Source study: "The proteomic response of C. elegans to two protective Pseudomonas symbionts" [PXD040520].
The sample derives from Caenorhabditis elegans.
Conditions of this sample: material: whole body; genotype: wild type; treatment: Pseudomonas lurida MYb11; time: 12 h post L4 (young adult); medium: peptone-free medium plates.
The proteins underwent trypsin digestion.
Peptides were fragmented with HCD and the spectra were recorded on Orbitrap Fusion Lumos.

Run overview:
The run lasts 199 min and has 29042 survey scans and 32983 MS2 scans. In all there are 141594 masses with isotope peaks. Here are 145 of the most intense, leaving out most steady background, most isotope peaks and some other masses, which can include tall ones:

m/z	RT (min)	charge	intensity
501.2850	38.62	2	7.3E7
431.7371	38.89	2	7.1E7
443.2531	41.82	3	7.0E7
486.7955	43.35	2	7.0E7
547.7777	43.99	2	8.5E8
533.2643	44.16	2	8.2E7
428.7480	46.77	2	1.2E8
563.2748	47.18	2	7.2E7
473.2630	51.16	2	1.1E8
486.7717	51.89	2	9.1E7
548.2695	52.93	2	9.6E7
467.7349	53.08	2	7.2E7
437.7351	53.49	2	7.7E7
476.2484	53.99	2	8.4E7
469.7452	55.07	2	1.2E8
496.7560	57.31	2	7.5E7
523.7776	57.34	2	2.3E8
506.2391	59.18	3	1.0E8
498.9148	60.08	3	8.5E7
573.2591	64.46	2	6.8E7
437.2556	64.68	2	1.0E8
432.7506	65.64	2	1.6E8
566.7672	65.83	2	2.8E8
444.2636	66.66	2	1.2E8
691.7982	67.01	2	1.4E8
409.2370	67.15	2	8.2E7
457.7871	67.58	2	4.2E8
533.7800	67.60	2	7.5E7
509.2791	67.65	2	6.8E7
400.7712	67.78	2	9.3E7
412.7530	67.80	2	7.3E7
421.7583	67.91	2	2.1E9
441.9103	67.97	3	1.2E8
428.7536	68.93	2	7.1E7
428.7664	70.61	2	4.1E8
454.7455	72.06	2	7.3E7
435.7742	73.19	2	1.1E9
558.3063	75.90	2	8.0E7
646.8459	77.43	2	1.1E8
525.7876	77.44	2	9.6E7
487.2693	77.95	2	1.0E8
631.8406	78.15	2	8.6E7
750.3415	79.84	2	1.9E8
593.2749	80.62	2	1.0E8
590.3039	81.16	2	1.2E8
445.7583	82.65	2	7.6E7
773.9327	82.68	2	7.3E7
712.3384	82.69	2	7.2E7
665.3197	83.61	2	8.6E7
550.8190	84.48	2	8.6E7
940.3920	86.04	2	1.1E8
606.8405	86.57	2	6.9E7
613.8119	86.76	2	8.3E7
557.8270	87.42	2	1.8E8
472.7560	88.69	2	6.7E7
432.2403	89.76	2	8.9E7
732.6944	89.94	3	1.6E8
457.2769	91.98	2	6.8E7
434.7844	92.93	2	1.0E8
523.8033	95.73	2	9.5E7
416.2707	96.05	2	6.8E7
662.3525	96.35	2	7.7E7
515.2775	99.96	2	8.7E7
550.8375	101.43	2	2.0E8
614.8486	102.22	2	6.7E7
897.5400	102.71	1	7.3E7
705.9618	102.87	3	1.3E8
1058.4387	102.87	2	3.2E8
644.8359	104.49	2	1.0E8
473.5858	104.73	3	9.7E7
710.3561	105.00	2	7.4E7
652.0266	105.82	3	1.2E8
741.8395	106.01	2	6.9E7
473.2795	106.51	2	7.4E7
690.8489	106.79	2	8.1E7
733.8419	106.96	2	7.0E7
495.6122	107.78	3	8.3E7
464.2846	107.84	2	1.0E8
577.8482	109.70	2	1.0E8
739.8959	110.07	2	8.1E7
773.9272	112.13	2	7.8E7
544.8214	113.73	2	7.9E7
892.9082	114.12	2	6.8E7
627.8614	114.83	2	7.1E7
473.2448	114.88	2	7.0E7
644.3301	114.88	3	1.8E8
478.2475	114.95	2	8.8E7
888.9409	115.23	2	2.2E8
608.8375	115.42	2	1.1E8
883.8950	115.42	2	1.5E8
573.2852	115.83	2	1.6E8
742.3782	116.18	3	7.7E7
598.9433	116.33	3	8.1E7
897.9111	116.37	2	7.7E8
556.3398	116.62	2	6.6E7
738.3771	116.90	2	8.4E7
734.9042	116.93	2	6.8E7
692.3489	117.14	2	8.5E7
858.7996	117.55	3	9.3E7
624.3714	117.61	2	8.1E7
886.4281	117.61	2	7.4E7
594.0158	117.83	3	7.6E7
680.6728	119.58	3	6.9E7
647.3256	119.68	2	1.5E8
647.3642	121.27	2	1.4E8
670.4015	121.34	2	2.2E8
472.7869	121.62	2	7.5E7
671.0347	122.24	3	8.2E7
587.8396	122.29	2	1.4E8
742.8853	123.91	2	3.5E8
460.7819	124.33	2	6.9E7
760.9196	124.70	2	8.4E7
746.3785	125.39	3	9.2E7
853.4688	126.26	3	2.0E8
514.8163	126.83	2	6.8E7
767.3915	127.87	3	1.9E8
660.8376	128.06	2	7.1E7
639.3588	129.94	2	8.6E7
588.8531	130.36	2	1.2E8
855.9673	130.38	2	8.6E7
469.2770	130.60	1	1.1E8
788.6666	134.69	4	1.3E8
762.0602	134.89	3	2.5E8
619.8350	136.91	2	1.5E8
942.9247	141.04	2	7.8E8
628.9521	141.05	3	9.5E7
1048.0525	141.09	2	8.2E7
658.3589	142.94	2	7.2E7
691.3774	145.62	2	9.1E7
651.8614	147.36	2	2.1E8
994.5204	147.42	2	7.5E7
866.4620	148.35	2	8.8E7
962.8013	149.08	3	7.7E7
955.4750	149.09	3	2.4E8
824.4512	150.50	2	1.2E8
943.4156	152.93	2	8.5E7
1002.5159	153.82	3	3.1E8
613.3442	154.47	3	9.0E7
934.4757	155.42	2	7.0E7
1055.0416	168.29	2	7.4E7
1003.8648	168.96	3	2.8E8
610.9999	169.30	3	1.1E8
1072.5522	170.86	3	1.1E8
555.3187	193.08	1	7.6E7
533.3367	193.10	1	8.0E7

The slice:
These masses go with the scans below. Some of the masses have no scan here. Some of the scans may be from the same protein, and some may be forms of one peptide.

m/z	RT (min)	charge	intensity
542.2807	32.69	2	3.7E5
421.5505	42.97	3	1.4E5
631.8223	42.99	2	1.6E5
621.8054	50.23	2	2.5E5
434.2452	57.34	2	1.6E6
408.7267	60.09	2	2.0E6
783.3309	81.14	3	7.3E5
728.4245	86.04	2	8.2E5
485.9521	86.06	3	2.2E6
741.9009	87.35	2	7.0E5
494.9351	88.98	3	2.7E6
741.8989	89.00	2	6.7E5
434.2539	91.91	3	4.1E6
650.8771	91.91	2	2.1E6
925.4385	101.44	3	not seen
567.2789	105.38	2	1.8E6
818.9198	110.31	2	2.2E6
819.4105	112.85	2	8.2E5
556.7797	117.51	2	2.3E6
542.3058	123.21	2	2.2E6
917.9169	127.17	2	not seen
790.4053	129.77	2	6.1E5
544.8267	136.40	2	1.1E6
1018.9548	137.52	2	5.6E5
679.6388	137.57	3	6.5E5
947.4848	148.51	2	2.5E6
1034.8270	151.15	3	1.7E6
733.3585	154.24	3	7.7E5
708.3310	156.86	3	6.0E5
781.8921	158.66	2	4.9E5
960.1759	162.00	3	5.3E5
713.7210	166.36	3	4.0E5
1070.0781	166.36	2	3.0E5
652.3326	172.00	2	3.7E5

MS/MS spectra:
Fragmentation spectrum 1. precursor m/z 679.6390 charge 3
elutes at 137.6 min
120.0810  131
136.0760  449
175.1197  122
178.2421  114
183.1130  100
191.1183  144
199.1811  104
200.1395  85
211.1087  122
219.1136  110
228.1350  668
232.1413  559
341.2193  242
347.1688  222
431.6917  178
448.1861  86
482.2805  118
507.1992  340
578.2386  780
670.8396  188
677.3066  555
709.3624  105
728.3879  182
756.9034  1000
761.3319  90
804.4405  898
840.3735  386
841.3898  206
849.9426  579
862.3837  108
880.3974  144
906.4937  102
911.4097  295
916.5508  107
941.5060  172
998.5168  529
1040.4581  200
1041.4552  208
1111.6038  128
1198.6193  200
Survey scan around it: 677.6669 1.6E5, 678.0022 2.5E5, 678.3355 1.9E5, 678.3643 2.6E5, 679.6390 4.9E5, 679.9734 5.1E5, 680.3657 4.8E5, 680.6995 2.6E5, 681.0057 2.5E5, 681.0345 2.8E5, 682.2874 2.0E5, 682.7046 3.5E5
Interpretation: FAGGDFTTTVEAYVAC[Carbamidomethyl]N[Deamidated]GR
Chance of being right: 99%
From: proline--tRNA ligase (pars-1, Q22620)
Fragment assignments: 175.1197 y1; 232.1413 y2; 347.1688 y3; 507.1992 y4; 578.2386 y5; 677.3066 y6; 840.3735 y7; 911.4097 y8; 1040.4581 y9; 219.1136 b2; 448.1861 b5; 191.1183 a2; 120.0810 F immonium; 136.0760 Y immonium; 1041.4552 y9 iso1

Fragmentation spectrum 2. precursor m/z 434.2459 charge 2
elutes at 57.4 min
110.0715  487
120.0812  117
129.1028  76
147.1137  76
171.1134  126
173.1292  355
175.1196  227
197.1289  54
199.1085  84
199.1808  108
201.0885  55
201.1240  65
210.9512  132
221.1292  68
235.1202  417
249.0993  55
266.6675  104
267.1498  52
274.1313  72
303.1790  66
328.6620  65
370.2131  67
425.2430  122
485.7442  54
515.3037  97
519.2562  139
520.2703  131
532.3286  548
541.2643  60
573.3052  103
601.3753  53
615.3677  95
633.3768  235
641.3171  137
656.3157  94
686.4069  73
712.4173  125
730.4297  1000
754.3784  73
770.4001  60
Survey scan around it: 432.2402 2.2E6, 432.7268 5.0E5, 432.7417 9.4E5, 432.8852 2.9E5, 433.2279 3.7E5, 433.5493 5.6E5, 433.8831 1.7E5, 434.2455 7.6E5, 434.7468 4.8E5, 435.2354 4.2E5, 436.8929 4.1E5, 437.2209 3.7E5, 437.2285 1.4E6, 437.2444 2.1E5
Interpretation: HPTPFLR
Chance of being right: 95%
From: proline--tRNA ligase (pars-1, Q22620)
Fragment assignments: 175.1196 y1; 532.3286 y4; 266.6675 y4 2+; 633.3768 y5; 730.4297 y6; 235.1202 b2; 515.3037 y4-NH3; 615.3677 y5-H2O; 712.4173 y6-H2O; 425.2430 p-H2O 2+; 171.1134 int. PT-CO; 199.1085 int. PT; 110.0715 H immonium; 120.0812 F immonium

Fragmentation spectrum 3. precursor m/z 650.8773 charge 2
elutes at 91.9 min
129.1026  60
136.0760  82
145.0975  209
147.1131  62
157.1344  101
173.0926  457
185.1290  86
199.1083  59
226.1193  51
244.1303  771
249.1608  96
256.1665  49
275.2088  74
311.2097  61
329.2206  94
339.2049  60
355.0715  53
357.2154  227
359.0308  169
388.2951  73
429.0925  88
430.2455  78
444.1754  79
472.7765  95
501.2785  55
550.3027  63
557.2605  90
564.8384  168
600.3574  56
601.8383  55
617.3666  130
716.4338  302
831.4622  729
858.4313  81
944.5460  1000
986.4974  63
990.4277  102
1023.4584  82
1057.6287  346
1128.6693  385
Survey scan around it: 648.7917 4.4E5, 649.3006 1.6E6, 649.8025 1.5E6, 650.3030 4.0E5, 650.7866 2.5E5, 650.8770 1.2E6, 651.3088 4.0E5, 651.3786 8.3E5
Interpretation: TAALLDVNDLKK
Chance of being right: 99%
From: Eukaryotic translation initiation factor 3 subunit I (eif-3.I, Q965S8)
Fragment assignments: 147.1131 y1; 275.2088 y2; 388.2951 y3; 617.3666 y5; 716.4338 y6; 831.4622 y7; 944.5460 y8; 472.7765 y8 2+; 1057.6287 y9; 1128.6693 y10; 564.8384 y10 2+; 600.3574 y11 2+; 173.0926 b2; 244.1303 b3; 357.2154 b4; 129.1026 y1-H2O; 226.1193 b3-H2O; 339.2049 b4-H2O; 145.0975 a2; 329.2206 a4; 157.1344 int. AL-CO; 185.1290 int. AL; 256.1665 int. AAL; 444.1754 int. DVND

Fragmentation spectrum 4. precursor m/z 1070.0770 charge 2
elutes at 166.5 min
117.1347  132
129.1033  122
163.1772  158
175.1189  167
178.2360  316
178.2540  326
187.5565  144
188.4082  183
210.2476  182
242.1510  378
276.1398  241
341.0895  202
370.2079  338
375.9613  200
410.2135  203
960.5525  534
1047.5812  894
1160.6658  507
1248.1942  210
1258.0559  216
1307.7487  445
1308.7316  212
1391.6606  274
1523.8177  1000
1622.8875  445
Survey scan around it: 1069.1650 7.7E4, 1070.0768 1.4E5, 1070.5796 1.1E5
Interpretation: LQQFVSEFLSPDTVFILR
Chance of being right: 99%
From: Innexin-12 (inx-12, O01634)
Fragment assignments: 175.1189 y1; 960.5525 y8; 1047.5812 y9; 1160.6658 y10; 1307.7487 y11; 1523.8177 y13; 1622.8875 y14; 242.1510 b2; 370.2079 b3; 1391.6606 b12

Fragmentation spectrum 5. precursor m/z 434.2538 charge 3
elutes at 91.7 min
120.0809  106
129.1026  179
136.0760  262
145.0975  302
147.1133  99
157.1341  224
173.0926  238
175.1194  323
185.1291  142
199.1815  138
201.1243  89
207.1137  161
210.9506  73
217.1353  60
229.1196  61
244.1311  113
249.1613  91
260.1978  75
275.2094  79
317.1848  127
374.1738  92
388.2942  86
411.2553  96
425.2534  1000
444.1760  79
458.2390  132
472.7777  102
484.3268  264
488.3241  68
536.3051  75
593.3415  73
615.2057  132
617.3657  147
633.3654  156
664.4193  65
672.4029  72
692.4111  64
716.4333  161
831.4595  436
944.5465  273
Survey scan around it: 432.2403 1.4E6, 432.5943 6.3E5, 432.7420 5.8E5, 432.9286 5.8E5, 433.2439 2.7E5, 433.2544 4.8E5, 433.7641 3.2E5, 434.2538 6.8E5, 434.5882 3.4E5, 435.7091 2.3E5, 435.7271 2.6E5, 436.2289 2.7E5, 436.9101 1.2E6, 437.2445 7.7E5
The same neutral mass as scan 3, at another charge and at about the same time. The peaks in common include that scan's y1, y2, y3, y5, y6, y7, y8 and y8 2+.
Interpretation: TAALLDVNDLKK
Chance of being right: 99%
From: Eukaryotic translation initiation factor 3 subunit I (eif-3.I, Q965S8)
Fragment assignments: 147.1133 y1; 275.2094 y2; 388.2942 y3; 617.3657 y5; 716.4333 y6; 831.4595 y7; 944.5465 y8; 472.7777 y8 2+; 173.0926 b2; 244.1311 b3; 129.1026 y1-H2O; 145.0975 a2; 444.1760 int. DVND

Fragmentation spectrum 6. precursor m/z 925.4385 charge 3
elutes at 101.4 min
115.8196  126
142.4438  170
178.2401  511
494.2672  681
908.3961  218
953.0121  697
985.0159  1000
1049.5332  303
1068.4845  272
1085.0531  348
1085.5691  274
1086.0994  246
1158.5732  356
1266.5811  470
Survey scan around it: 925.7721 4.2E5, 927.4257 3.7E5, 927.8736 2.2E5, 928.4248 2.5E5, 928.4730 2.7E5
Interpretation: AGNSEM[Oxidation]AEPIAIRPTSETVM[Oxidation]YPSYK
Chance of being right: 90%
From: proline--tRNA ligase (pars-1, Q22620)
Fragment assignments: 494.2672 y4; 985.0159 y17 2+; 1049.5332 y18 2+; 1085.0531 y19 2+; 1158.5732 y20 2+; 953.0121 y17-CH4SO 2+

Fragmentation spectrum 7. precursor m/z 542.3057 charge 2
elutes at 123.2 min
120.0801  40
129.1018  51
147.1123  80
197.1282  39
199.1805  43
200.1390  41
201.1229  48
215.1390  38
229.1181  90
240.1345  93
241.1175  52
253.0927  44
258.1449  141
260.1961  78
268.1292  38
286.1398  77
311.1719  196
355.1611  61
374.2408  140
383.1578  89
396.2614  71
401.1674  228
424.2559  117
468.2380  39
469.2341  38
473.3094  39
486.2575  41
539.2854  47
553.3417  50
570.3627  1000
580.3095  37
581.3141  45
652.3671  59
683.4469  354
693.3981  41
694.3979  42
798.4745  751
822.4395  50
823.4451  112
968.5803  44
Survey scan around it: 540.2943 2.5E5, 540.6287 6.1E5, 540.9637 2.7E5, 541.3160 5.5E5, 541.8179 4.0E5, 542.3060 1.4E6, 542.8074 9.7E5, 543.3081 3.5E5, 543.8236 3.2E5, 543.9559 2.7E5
Interpretation: N[Deamidated]GIDLPVNIK
Chance of being right: 99%
From: Peptidase M20 dimerisation domain-containing protein (pes-9, O18000)
Fragment assignments: 147.1123 y1; 260.1961 y2; 374.2408 y3; 473.3094 y4; 570.3627 y5; 683.4469 y6; 798.4745 y7; 968.5803 y9; 286.1398 b3; 401.1674 b4; 129.1018 y1-H2O; 553.3417 y5-NH3; 268.1292 b3-H2O; 383.1578 b4-H2O; 258.1449 a3; 197.1282 int. PV; 201.1229 int. ID-CO; 229.1181 int. ID; 311.1719 int. PVN; 424.2559 int. LPVN

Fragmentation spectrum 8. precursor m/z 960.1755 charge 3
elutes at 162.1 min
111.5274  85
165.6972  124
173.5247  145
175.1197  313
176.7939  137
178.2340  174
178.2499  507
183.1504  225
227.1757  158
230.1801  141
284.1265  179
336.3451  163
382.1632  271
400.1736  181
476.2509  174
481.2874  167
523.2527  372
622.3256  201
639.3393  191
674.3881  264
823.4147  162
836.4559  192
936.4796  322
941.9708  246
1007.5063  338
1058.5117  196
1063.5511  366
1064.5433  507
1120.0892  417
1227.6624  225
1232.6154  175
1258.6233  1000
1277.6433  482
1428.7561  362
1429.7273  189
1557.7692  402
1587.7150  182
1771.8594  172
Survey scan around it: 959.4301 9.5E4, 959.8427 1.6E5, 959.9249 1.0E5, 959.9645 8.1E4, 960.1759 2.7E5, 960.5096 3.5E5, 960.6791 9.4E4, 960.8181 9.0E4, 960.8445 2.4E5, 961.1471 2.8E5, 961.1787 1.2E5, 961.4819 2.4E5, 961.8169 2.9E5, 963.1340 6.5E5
Interpretation: SAGPINVILLQDVEGIGHQFDVVSVDR isolated at M+1
Chance of being right: 90%
From: Large ribosomal subunit protein bL9m (mrpl-9, Q95X39)
Fragment assignments: 175.1197 y1; 476.2509 y4; 674.3881 y6; 936.4796 y8; 1064.5433 y9; 1258.6233 y11; 1557.7692 y14; 1771.8594 y16; 1063.5511 y19 2+; 1120.0892 y20 2+; 639.3393 b7; 523.2527 b6-NH3; 622.3256 b7-NH3; 227.1757 int. IL

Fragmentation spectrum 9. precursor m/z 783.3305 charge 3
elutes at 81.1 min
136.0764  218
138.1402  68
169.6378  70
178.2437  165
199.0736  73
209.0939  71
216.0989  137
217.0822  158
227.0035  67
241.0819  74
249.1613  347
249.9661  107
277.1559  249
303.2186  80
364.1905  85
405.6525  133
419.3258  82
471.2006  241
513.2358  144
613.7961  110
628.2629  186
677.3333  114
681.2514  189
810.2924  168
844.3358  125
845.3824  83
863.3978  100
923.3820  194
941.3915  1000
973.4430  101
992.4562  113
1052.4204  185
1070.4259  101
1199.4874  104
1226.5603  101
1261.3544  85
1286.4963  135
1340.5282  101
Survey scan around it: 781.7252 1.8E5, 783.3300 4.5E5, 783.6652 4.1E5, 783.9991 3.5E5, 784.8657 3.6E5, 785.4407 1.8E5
Interpretation: LYSAGGQGEQASEEPSEDHDEL
Chance of being right: 99%
From: Endoplasmic reticulum chaperone BiP homolog (hsp-4, P20163)
Fragment assignments: 513.2358 y4; 628.2629 y5; 844.3358 y7; 941.3915 y8; 471.2006 y8 2+; 1070.4259 y9; 1199.4874 y10; 1286.4963 y11; 277.1559 b2; 364.1905 b3; 677.3333 b7; 863.3978 b9; 923.3820 y8-H2O; 1052.4204 y9-H2O; 845.3824 b9-H2O; 973.4430 b10-H2O; 249.1613 a2; 199.0736 int. SE-H2O; 216.0989 int. SAG; 217.0822 int. SE; 681.2514 int. PSEDHD; 136.0764 Y immonium

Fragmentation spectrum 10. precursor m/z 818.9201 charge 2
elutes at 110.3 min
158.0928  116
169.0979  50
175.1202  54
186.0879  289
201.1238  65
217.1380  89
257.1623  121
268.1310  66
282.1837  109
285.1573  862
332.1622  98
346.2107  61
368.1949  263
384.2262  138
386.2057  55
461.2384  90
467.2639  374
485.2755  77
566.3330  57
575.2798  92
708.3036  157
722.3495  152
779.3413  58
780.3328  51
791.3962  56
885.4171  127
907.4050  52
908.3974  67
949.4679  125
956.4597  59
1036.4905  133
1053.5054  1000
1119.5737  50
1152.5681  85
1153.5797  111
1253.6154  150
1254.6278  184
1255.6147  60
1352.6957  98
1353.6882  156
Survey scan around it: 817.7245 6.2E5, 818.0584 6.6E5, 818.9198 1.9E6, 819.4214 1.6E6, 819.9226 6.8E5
Interpretation: NAVVTVPAYFNDAQK
Chance of being right: 99%
From: Endoplasmic reticulum chaperone BiP homolog (hsp-4, P20163)
Fragment assignments: 346.2107 y3; 461.2384 y4; 575.2798 y5; 722.3495 y6; 885.4171 y7; 956.4597 y8; 1053.5054 y9; 1152.5681 y10; 1253.6154 y11; 1352.6957 y12; 186.0879 b2; 285.1573 b3; 384.2262 b4; 485.2755 b5; 1036.4905 y9-NH3; 268.1310 b3-NH3; 467.2639 b5-H2O; 566.3330 b6-H2O; 158.0928 a2; 257.1623 a3; 169.0979 int. PA; 201.1238 int. VT; 332.1622 int. PAY; 708.3036 int. PAYFND; 1153.5797 y10 iso1; 1254.6278 y11 iso1; 1353.6882 y12 iso1

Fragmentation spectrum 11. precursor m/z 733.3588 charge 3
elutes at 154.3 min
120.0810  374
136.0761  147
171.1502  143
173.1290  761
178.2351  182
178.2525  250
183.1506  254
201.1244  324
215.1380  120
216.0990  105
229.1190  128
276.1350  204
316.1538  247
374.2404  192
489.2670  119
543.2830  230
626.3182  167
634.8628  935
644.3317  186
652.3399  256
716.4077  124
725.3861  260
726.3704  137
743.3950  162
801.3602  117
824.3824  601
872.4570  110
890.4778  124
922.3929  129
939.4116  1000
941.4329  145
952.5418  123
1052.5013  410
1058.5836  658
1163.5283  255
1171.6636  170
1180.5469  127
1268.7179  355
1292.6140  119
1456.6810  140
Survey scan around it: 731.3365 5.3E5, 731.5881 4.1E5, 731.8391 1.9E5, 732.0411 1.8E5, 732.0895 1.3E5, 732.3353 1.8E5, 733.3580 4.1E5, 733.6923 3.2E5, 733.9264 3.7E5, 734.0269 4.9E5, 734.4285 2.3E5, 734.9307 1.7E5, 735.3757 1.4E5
Interpretation: TVDLTNVFQQIDGDYDNLK
Chance of being right: 99%
From: Peptidase M20 dimerisation domain-containing protein (pes-9, O18000)
Fragment assignments: 374.2404 y3; 489.2670 y4; 652.3399 y5; 824.3824 y7; 939.4116 y8; 1052.5013 y9; 1180.5469 y10; 201.1244 b2; 316.1538 b3; 644.3317 b6; 743.3950 b7; 890.4778 b8; 922.3929 y8-NH3; 1163.5283 y10-NH3; 626.3182 b6-H2O; 725.3861 b7-H2O; 726.3704 b7-NH3; 872.4570 b8-H2O; 173.1290 a2; 215.1380 int. LT; 216.0990 int. TN; 229.1190 int. DL; 276.1350 int. FQ; 120.0810 F immonium; 136.0761 Y immonium

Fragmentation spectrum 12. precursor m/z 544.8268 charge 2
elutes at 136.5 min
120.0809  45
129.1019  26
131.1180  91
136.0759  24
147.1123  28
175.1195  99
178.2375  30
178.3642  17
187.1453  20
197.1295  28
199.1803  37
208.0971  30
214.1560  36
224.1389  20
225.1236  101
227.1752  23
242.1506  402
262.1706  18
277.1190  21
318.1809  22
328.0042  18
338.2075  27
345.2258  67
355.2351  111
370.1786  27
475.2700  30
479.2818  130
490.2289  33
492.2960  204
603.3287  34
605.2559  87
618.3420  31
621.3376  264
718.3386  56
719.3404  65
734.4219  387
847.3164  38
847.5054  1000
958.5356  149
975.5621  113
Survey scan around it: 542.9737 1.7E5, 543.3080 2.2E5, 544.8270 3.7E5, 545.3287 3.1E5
Interpretation: IQLLEFGLR
Chance of being right: 99%
From: Nicotinate phosphoribosyltransferase (nprt-1, Q95XX1)
Fragment assignments: 175.1195 y1; 345.2258 y3; 492.2960 y4; 621.3376 y5; 734.4219 y6; 847.5054 y7; 975.5621 y8; 242.1506 b2; 355.2351 b3; 475.2700 y4-NH3; 603.3287 y5-H2O; 958.5356 y8-NH3; 479.2818 y8-H2O 2+; 224.1389 b2-H2O; 225.1236 b2-NH3; 338.2075 b3-NH3; 214.1560 a2; 199.1803 int. LL-CO; 227.1752 int. LL; 277.1190 int. EF; 318.1809 int. FGL; 120.0809 F immonium

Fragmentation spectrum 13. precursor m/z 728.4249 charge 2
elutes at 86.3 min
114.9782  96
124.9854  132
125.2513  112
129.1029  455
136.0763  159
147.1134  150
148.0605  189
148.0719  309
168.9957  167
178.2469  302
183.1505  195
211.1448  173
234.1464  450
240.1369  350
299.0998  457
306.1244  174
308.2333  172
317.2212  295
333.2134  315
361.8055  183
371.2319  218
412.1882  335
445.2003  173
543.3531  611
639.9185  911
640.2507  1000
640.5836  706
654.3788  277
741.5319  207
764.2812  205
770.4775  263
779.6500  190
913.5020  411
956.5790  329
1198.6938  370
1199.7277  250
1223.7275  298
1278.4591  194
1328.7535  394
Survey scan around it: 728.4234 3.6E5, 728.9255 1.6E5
Interpretation: KELESVVQPIVSK
Chance of being right: 99%
From: Endoplasmic reticulum chaperone BiP homolog (hsp-4, P20163)
Fragment assignments: 147.1134 y1; 234.1464 y2; 333.2134 y3; 543.3531 y5; 770.4775 y7; 956.5790 y9; 1198.6938 y11; 371.2319 b3; 913.5020 b8; 129.1029 y1-H2O; 654.3788 y6-NH3; 240.1369 b2-H2O

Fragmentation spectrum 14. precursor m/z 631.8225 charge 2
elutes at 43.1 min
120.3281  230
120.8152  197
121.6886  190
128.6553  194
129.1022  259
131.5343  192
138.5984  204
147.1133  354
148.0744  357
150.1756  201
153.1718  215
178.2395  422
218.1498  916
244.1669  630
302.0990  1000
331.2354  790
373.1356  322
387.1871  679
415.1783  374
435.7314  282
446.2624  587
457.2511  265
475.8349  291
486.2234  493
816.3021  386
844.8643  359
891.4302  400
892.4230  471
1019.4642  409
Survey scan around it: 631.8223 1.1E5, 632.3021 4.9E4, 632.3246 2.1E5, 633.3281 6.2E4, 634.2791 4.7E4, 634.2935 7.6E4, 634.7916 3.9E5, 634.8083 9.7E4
Interpretation: REAELYEQPK
Chance of being right: 90%
From: RNA polymerase II-associated factor 1 homolog (pafo-1, P90783)
Fragment assignments: 147.1133 y1; 244.1669 y2; 486.2234 b4; 891.4302 b7; 1019.4642 b8; 129.1022 y1-H2O

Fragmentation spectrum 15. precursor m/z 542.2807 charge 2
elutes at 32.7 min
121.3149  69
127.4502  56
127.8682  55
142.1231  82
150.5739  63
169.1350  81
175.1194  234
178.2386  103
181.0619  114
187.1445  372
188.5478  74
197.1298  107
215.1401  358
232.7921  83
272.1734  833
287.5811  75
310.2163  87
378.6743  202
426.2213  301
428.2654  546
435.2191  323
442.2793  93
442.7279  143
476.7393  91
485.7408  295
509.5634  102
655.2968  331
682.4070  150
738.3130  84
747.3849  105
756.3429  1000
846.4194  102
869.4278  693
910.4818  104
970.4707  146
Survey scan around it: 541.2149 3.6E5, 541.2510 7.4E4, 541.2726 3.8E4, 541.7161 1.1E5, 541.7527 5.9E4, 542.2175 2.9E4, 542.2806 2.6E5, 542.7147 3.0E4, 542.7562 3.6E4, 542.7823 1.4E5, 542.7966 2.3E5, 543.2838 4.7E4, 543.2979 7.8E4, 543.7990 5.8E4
Interpretation: LTITNDHNR
Chance of being right: 99%
From: Endoplasmic reticulum chaperone BiP homolog (hsp-4, P20163)
Fragment assignments: 175.1194 y1; 426.2213 y3; 655.2968 y5; 756.3429 y6; 378.6743 y6 2+; 869.4278 y7; 435.2191 y7 2+; 970.4707 y8; 485.7408 y8 2+; 215.1401 b2; 476.7393 y8-H2O 2+; 197.1298 b2-H2O; 310.2163 b3-H2O; 187.1445 a2

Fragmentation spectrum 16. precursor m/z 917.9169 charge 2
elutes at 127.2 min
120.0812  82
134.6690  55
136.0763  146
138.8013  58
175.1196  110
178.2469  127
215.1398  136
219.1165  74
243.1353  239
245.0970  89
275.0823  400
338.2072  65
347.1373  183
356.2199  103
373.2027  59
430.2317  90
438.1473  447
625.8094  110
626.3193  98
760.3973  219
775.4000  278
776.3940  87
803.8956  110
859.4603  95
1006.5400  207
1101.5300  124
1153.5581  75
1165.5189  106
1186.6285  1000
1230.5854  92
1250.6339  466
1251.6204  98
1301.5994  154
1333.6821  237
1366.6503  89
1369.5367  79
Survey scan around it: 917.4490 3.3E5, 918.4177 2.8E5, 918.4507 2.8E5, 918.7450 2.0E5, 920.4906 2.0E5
Interpretation: NC[Carbamidomethyl]YFPM[Oxidation]FVSNAALER
Chance of being right: 99%
From: proline--tRNA ligase (pars-1, Q22620)
Fragment assignments: 175.1196 y1; 760.3973 y7; 859.4603 y8; 430.2317 y8 2+; 1006.5400 y9; 1153.5581 y10; 1250.6339 y11; 625.8094 y11 2+; 275.0823 b2; 438.1473 b3; 1186.6285 y11-CH4SO; 120.0812 F immonium; 136.0763 Y immonium

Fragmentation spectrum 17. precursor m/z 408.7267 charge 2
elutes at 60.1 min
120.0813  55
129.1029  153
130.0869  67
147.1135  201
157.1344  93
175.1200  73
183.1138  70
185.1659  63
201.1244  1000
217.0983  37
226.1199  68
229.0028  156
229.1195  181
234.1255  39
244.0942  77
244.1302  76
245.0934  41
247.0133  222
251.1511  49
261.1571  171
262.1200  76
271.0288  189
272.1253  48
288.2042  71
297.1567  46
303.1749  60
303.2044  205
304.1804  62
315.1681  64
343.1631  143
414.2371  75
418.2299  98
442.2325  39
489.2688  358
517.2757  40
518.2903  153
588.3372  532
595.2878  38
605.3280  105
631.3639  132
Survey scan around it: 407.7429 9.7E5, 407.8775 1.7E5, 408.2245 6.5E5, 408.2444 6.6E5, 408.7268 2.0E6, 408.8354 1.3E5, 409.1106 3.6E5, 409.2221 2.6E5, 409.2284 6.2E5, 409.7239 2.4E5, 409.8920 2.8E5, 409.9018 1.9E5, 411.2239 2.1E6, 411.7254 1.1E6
Interpretation: DLVADGVK
Chance of being right: 99%
From: proline--tRNA ligase (pars-1, Q22620)
Fragment assignments: 147.1135 y1; 303.2044 y3; 418.2299 y4; 489.2688 y5; 588.3372 y6; 229.1195 b2; 129.1029 y1-H2O; 130.0869 y1-NH3; 201.1244 a2; 244.0942 int. ADG; 272.1253 int. DGV; 343.1631 int. VADG

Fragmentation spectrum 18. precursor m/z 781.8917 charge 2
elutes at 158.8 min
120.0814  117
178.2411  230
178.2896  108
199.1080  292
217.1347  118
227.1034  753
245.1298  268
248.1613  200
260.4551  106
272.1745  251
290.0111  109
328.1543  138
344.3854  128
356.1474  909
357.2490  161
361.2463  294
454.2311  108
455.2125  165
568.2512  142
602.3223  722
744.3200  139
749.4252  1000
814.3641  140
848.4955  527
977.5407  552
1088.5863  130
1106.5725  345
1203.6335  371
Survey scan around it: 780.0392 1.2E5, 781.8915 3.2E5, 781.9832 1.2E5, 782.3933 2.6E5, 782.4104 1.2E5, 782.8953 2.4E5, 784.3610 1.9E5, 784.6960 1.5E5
Interpretation: [Gln->pyro-Glu]-QFTPEEVSAMVLTK
Chance of being right: 99%
From: Endoplasmic reticulum chaperone BiP homolog (hsp-4, P20163)
Fragment assignments: 248.1613 y2; 361.2463 y3; 749.4252 y7; 848.4955 y8; 977.5407 y9; 1106.5725 y10; 1203.6335 y11; 602.3223 y11 2+; 814.3641 b7; 199.1080 int. TP; 227.1034 int. PE; 328.1543 int. TPE; 356.1474 int. PEE; 455.2125 int. PEEV; 120.0814 F immonium

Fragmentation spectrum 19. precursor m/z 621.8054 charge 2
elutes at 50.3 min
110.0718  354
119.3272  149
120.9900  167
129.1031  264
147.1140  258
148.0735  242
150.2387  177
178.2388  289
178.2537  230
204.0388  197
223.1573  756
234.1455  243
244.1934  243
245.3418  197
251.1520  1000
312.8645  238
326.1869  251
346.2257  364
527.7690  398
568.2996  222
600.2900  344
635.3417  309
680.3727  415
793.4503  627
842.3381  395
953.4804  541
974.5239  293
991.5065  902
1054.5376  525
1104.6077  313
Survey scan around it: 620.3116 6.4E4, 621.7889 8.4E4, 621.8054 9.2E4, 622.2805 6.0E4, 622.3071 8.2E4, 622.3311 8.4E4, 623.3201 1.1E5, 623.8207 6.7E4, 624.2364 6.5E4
Interpretation: STTC[Carbamidomethyl]IEEFKK
Chance of being right: 99%
From: proline--tRNA ligase (pars-1, Q22620)
Fragment assignments: 147.1140 y1; 680.3727 y5; 793.4503 y6; 953.4804 y7; 1054.5376 y8; 527.7690 y8 2+; 129.1031 y1-H2O

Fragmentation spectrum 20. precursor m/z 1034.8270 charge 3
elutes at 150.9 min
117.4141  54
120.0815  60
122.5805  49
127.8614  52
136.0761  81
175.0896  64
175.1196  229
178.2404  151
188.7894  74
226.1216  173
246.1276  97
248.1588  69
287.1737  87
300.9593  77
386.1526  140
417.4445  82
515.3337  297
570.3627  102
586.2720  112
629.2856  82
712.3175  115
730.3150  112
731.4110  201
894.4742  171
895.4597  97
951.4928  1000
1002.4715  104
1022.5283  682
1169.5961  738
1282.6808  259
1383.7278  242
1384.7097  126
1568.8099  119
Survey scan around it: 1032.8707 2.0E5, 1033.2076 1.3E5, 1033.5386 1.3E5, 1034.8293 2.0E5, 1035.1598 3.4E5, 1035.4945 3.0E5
Interpretation: none found

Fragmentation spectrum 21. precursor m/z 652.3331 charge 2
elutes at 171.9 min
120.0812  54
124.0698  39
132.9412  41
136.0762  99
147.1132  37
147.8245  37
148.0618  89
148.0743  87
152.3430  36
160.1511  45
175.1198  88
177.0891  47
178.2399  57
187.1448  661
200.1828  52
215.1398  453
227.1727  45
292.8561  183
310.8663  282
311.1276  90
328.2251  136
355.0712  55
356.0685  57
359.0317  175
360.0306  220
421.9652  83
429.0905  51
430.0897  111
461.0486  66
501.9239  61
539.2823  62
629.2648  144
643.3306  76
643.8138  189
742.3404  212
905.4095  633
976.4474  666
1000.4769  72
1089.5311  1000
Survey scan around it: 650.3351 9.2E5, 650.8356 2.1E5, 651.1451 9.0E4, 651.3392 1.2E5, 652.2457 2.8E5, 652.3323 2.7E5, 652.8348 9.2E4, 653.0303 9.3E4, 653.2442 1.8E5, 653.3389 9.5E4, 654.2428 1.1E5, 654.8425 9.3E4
Interpretation: TLLAYIMELGSA with a sodium ion in place of a proton (+21.982 Da) (unlocalised)
Chance of being right: 90%
From: Peptidase M20 dimerisation domain-containing protein (pes-9, O18000)
Fragment assignments: 177.0891 y2; 629.2648 y6; 742.3404 y7; 905.4095 y8; 976.4474 y9; 1089.5311 y10; 215.1398 b2; 328.2251 b3; 187.1448 a2; 643.3306 p-H2O 2+; 136.0762 Y immonium

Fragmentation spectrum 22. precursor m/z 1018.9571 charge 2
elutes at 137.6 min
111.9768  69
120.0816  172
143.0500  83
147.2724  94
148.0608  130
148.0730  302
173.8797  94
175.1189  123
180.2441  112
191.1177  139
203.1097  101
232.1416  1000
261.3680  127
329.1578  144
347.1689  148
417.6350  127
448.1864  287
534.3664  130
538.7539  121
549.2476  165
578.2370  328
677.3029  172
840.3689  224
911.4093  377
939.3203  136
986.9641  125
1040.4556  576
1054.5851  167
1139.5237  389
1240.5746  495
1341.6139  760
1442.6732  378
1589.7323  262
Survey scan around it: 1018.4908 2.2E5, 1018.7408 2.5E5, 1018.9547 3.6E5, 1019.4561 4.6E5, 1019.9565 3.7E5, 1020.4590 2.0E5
Same neutral mass as scan 1, in a different charge state and at about the same time. The peaks in common include scan 1's y1, y2, y3, y5, y6, y7, y8 and y9.
Interpretation: FAGGDFTTTVEAYVAC[Carbamidomethyl]N[Deamidated]GR
Chance of being right: 99%
From: proline--tRNA ligase (pars-1, Q22620)
Fragment assignments: 175.1189 y1; 232.1416 y2; 347.1689 y3; 578.2370 y5; 677.3029 y6; 840.3689 y7; 911.4093 y8; 1040.4556 y9; 1139.5237 y10; 1240.5746 y11; 1341.6139 y12; 1442.6732 y13; 1589.7323 y14; 448.1864 b5; 329.1578 y3-H2O; 191.1177 a2; 120.0816 F immonium

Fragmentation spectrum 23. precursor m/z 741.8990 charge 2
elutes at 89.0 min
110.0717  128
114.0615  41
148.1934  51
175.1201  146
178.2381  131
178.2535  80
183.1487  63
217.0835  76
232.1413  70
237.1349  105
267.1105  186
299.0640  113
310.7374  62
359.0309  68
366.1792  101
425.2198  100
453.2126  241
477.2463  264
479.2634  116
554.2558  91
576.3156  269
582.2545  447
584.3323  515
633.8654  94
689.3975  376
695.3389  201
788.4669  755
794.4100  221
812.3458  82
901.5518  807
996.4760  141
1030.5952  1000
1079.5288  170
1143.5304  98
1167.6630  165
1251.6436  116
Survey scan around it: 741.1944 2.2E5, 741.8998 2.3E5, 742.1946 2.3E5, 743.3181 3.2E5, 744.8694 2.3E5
Interpretation: TDVHEIVLVGGSTR
Chance of being right: 99%
From: Endoplasmic reticulum chaperone BiP homolog (hsp-4, P20163)
Fragment assignments: 175.1201 y1; 477.2463 y5; 576.3156 y6; 689.3975 y7; 788.4669 y8; 901.5518 y9; 1030.5952 y10; 1167.6630 y11; 584.3323 y11 2+; 633.8654 y12 2+; 217.0835 b2; 453.2126 b4; 582.2545 b5; 695.3389 b6; 794.4100 b7; 425.2198 a4; 237.1349 int. VH; 267.1105 int. HE; 366.1792 int. VHE; 479.2634 int. VHEI; 110.0717 H immonium

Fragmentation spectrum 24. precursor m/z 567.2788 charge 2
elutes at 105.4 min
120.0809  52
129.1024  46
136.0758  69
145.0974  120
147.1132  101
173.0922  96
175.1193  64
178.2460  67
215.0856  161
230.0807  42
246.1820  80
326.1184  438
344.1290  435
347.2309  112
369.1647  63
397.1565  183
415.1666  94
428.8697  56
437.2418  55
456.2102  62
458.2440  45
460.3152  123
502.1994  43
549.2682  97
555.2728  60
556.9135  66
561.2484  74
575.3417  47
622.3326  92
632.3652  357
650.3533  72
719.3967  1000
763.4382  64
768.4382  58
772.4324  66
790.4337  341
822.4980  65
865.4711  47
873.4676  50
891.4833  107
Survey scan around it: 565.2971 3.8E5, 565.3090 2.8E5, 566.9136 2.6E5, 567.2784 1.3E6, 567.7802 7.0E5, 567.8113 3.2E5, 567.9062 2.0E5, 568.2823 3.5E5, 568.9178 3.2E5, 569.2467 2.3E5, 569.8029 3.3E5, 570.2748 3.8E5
Interpretation: C[Pyro-carbamidomethyl]VTASGDLTVK
Chance of being right: 75%
From: Eukaryotic translation initiation factor 3 subunit I (eif-3.I, Q965S8), if the peptide is right
Fragment assignments: 147.1132 y1; 246.1820 y2; 347.2309 y3; 460.3152 y4; 575.3417 y5; 632.3652 y6; 719.3967 y7; 790.4337 y8; 891.4833 y9; 344.1290 b3; 415.1666 b4; 502.1994 b5; 129.1024 y1-H2O; 873.4676 y9-H2O; 437.2418 y9-H2O 2+; 326.1184 b3-H2O; 397.1565 b4-H2O; 215.0856 a2; 145.0974 int. TA-CO; 173.0922 int. TA

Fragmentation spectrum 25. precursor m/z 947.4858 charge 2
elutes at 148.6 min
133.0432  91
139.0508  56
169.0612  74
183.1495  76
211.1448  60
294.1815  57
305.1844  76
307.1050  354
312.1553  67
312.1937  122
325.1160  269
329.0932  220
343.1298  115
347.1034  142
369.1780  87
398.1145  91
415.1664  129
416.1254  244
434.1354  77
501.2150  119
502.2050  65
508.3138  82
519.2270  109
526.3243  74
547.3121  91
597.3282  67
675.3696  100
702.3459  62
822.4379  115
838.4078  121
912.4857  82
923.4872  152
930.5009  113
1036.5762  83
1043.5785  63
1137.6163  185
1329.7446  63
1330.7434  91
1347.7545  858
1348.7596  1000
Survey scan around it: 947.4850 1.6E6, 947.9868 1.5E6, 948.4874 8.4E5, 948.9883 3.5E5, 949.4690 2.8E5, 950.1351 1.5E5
Interpretation: EGC[Carbamidomethyl]SIPITLTFQELTGK
Chance of being right: 99%
From: Peptidase M20 dimerisation domain-containing protein (pes-9, O18000)
Fragment assignments: 305.1844 y3; 547.3121 y5; 675.3696 y6; 822.4379 y7; 923.4872 y8; 1036.5762 y9; 1137.6163 y10; 1347.7545 y12; 347.1034 b3; 434.1354 b4; 1329.7446 y12-H2O; 1330.7434 y12-NH3; 169.0612 b2-H2O; 329.0932 b3-H2O; 416.1254 b4-H2O; 183.1495 int. IP-CO; 211.1448 int. IP; 294.1815 int. PIT-H2O; 312.1937 int. PIT; 526.3243 int. PITLT; 133.0432 C(cam) immonium; 1348.7596 y12 iso1

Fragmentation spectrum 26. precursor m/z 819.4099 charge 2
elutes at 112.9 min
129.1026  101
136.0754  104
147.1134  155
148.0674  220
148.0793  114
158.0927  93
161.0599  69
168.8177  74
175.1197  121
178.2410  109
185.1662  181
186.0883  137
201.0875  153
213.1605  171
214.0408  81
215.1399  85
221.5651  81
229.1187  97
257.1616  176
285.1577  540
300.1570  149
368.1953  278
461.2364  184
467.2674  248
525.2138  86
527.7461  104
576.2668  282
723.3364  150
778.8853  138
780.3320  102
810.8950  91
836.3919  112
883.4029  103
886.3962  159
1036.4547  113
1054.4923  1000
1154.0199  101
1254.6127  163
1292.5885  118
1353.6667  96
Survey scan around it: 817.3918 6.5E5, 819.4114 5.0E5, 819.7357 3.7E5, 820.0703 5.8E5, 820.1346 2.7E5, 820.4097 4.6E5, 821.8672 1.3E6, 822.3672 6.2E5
Relative to scan 10, the neutral mass is about 0.98 Da heavier. Recurring here: that scan's b2, b3 and y4. Shifted by that mass: that scan's y5 to 576.2668, y6 to 723.3364, y7 to 886.3962, y9 to 1054.4923, y11 to 1254.6127.
Interpretation: NAVVTVPAYFN[Deamidated]DAQK
Chance of being right: 99%
From: Endoplasmic reticulum chaperone BiP homolog (hsp-4, P20163)
Fragment assignments: 147.1134 y1; 461.2364 y4; 576.2668 y5; 723.3364 y6; 886.3962 y7; 1054.4923 y9; 527.7461 y9 2+; 1254.6127 y11; 1353.6667 y12; 186.0883 b2; 285.1577 b3; 129.1026 y1-H2O; 467.2674 b5-H2O; 158.0927 a2; 257.1616 a3; 810.8950 p-NH3 2+; 136.0754 Y immonium

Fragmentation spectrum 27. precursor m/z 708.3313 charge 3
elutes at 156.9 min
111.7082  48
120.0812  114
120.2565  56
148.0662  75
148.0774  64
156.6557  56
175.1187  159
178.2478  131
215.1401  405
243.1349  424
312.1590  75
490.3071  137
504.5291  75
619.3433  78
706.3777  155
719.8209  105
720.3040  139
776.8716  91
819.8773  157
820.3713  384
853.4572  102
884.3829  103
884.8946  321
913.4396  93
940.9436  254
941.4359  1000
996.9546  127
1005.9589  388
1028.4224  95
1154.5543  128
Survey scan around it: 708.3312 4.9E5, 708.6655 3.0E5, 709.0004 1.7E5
Interpretation: IEIESLFDGEDFSETLTR with a sodium ion in place of a proton (+21.982 Da); the site is not settled
Chance of being right: 90%
From: Endoplasmic reticulum chaperone BiP homolog (hsp-4, P20163)
Fragment assignments: 175.1187 y1; 490.3071 y4; 619.3433 y5; 706.3777 y6; 853.4572 y7; 1154.5543 y10; 719.8209 y12 2+; 819.8773 y14 2+; 884.3829 y15 2+; 940.9436 y16 2+; 243.1349 b2; 996.9546 y17-NH3 2+; 215.1401 a2; 120.0812 F immonium

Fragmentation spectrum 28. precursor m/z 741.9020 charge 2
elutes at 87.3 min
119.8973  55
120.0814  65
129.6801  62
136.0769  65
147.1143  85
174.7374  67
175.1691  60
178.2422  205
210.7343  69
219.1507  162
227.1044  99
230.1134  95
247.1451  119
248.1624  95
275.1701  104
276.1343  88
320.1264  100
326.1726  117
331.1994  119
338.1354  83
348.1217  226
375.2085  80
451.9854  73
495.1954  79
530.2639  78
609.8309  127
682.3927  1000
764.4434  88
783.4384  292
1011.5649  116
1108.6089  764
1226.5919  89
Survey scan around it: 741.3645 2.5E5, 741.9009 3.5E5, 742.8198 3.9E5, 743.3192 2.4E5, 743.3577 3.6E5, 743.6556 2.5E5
Interpretation: VFQPEVTPPGGVQK
Chance of being right: 99%
From: Large ribosomal subunit protein bL9m (mrpl-9, Q95X39)
Fragment assignments: 147.1143 y1; 275.1701 y2; 682.3927 y7; 783.4384 y8; 1011.5649 y10; 1108.6089 y11; 247.1451 b2; 375.2085 b3; 609.8309 y12-H2O 2+; 219.1507 a2; 227.1044 int. PE; 276.1343 int. FQ; 326.1726 int. PEV; 120.0814 F immonium

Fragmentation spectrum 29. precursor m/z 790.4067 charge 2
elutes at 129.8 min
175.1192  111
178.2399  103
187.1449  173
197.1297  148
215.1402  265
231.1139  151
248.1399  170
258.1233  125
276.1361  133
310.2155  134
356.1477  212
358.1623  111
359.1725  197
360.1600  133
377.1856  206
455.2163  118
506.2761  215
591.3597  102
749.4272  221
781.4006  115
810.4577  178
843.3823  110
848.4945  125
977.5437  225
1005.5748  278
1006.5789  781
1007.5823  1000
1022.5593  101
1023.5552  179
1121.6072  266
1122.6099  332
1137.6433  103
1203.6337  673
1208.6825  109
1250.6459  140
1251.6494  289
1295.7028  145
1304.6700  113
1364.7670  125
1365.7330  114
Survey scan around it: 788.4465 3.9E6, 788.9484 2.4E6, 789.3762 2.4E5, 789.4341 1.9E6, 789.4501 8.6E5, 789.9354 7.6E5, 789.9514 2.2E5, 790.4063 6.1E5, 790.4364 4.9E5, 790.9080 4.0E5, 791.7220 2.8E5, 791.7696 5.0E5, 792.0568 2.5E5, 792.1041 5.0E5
Relative to scan 18, this peptide measures about 17.03 Da heavier. Shared peaks include that scan's y7, y8, y9 and y11.
Interpretation: QFTPEEVSAMVLTK
Chance of being right: 90%
From: Endoplasmic reticulum chaperone BiP homolog (hsp-4, P20163)
Fragment assignments: 591.3597 y5; 749.4272 y7; 848.4945 y8; 977.5437 y9; 1203.6337 y11; 1304.6700 y12; 276.1361 b2; 377.1856 b3; 258.1233 b2-H2O; 359.1725 b3-H2O; 360.1600 b3-NH3; 248.1399 a2; 781.4006 p-H2O 2+; 356.1477 int. PEE; 358.1623 int. EEV; 455.2163 int. PEEV

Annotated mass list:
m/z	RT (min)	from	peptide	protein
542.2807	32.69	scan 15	LTITNDHNR	hsp-4
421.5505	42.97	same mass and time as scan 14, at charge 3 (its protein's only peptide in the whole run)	REAELYEQPK	pafo-1 (rests on one peptide)
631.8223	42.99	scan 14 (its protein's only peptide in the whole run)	REAELYEQPK	pafo-1 (rests on one peptide)
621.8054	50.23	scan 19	STTC[Carbamidomethyl]IEEFKK	pars-1
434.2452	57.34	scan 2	HPTPFLR	pars-1
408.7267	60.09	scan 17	DLVADGVK	pars-1
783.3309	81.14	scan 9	LYSAGGQGEQASEEPSEDHDEL	hsp-4
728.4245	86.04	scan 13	KELESVVQPIVSK	hsp-4
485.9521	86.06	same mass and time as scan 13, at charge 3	KELESVVQPIVSK	hsp-4
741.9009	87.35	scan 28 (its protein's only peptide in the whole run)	VFQPEVTPPGGVQK	mrpl-9 (rests on one peptide)
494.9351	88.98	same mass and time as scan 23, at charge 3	TDVHEIVLVGGSTR	hsp-4
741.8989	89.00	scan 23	TDVHEIVLVGGSTR	hsp-4
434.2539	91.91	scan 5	TAALLDVNDLKK	eif-3.I
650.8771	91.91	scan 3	TAALLDVNDLKK	eif-3.I
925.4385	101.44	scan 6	AGNSEM[Oxidation]AEPIAIRPTSETVM[Oxidation]YPSYK	pars-1
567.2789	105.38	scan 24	C[Pyro-carbamidomethyl]VTASGDLTVK (uncertain)	eif-3.I, if the peptide is right
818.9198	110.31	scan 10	NAVVTVPAYFNDAQK	hsp-4
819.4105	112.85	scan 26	NAVVTVPAYFN[Deamidated]DAQK	hsp-4
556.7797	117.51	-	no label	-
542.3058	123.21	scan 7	N[Deamidated]GIDLPVNIK	pes-9
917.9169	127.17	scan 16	NC[Carbamidomethyl]YFPM[Oxidation]FVSNAALER	pars-1
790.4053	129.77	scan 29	QFTPEEVSAMVLTK	hsp-4
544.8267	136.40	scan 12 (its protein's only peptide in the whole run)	IQLLEFGLR	nprt-1 (rests on one peptide)
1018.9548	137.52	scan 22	FAGGDFTTTVEAYVAC[Carbamidomethyl]N[Deamidated]GR	pars-1
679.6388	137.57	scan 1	FAGGDFTTTVEAYVAC[Carbamidomethyl]N[Deamidated]GR	pars-1
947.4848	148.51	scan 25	EGC[Carbamidomethyl]SIPITLTFQELTGK	pes-9
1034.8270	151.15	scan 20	no label	-
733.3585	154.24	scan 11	TVDLTNVFQQIDGDYDNLK	pes-9
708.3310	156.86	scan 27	IEIESLFDGEDFSETLTR, carrying a sodium ion in place of a proton (+21.982 Da) at an undetermined site	hsp-4
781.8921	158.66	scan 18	[Gln->pyro-Glu]-QFTPEEVSAMVLTK	hsp-4
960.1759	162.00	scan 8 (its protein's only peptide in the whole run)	SAGPINVILLQDVEGIGHQFDVVSVDR isolated at M+1	mrpl-9 (rests on one peptide)
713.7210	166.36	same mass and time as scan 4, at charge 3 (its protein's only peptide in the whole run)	LQQFVSEFLSPDTVFILR	inx-12 (rests on one peptide)
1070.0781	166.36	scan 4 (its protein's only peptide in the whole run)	LQQFVSEFLSPDTVFILR	inx-12 (rests on one peptide)
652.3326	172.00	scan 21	TLLAYIMELGSA and a sodium ion in place of a proton (+21.982 Da), position not fixed by the fragments	pes-9

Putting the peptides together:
- Scans 1, 2, 6, 16, 17, 19 and 22: 6 peptides of proline--tRNA ligase (pars-1, Q22620). These scans cover residues 150-164, 182-206, 232-238, 291-309, 404-411 and 497-506 of its 581 residues.
- Scans 7, 11, 21 and 25: 4 peptides of Peptidase M20 dimerisation domain-containing protein (pes-9, O18000). These scans cover residues 2-20, 150-159, 414-430 and 462-473 of its 473 residues.
- Scans 8 and 28: 2 peptides of Large ribosomal subunit protein bL9m (mrpl-9, Q95X39). These scans cover residues 28-41 and 62-88 of its 276 residues.
- Scans 9, 10, 13, 15, 18, 23, 26, 27 and 29: 7 peptides of Endoplasmic reticulum chaperone BiP homolog (hsp-4, P20163). These scans cover residues 141-154, 169-183, 309-326, 356-369, 526-534 and 623-657 of its 657 residues.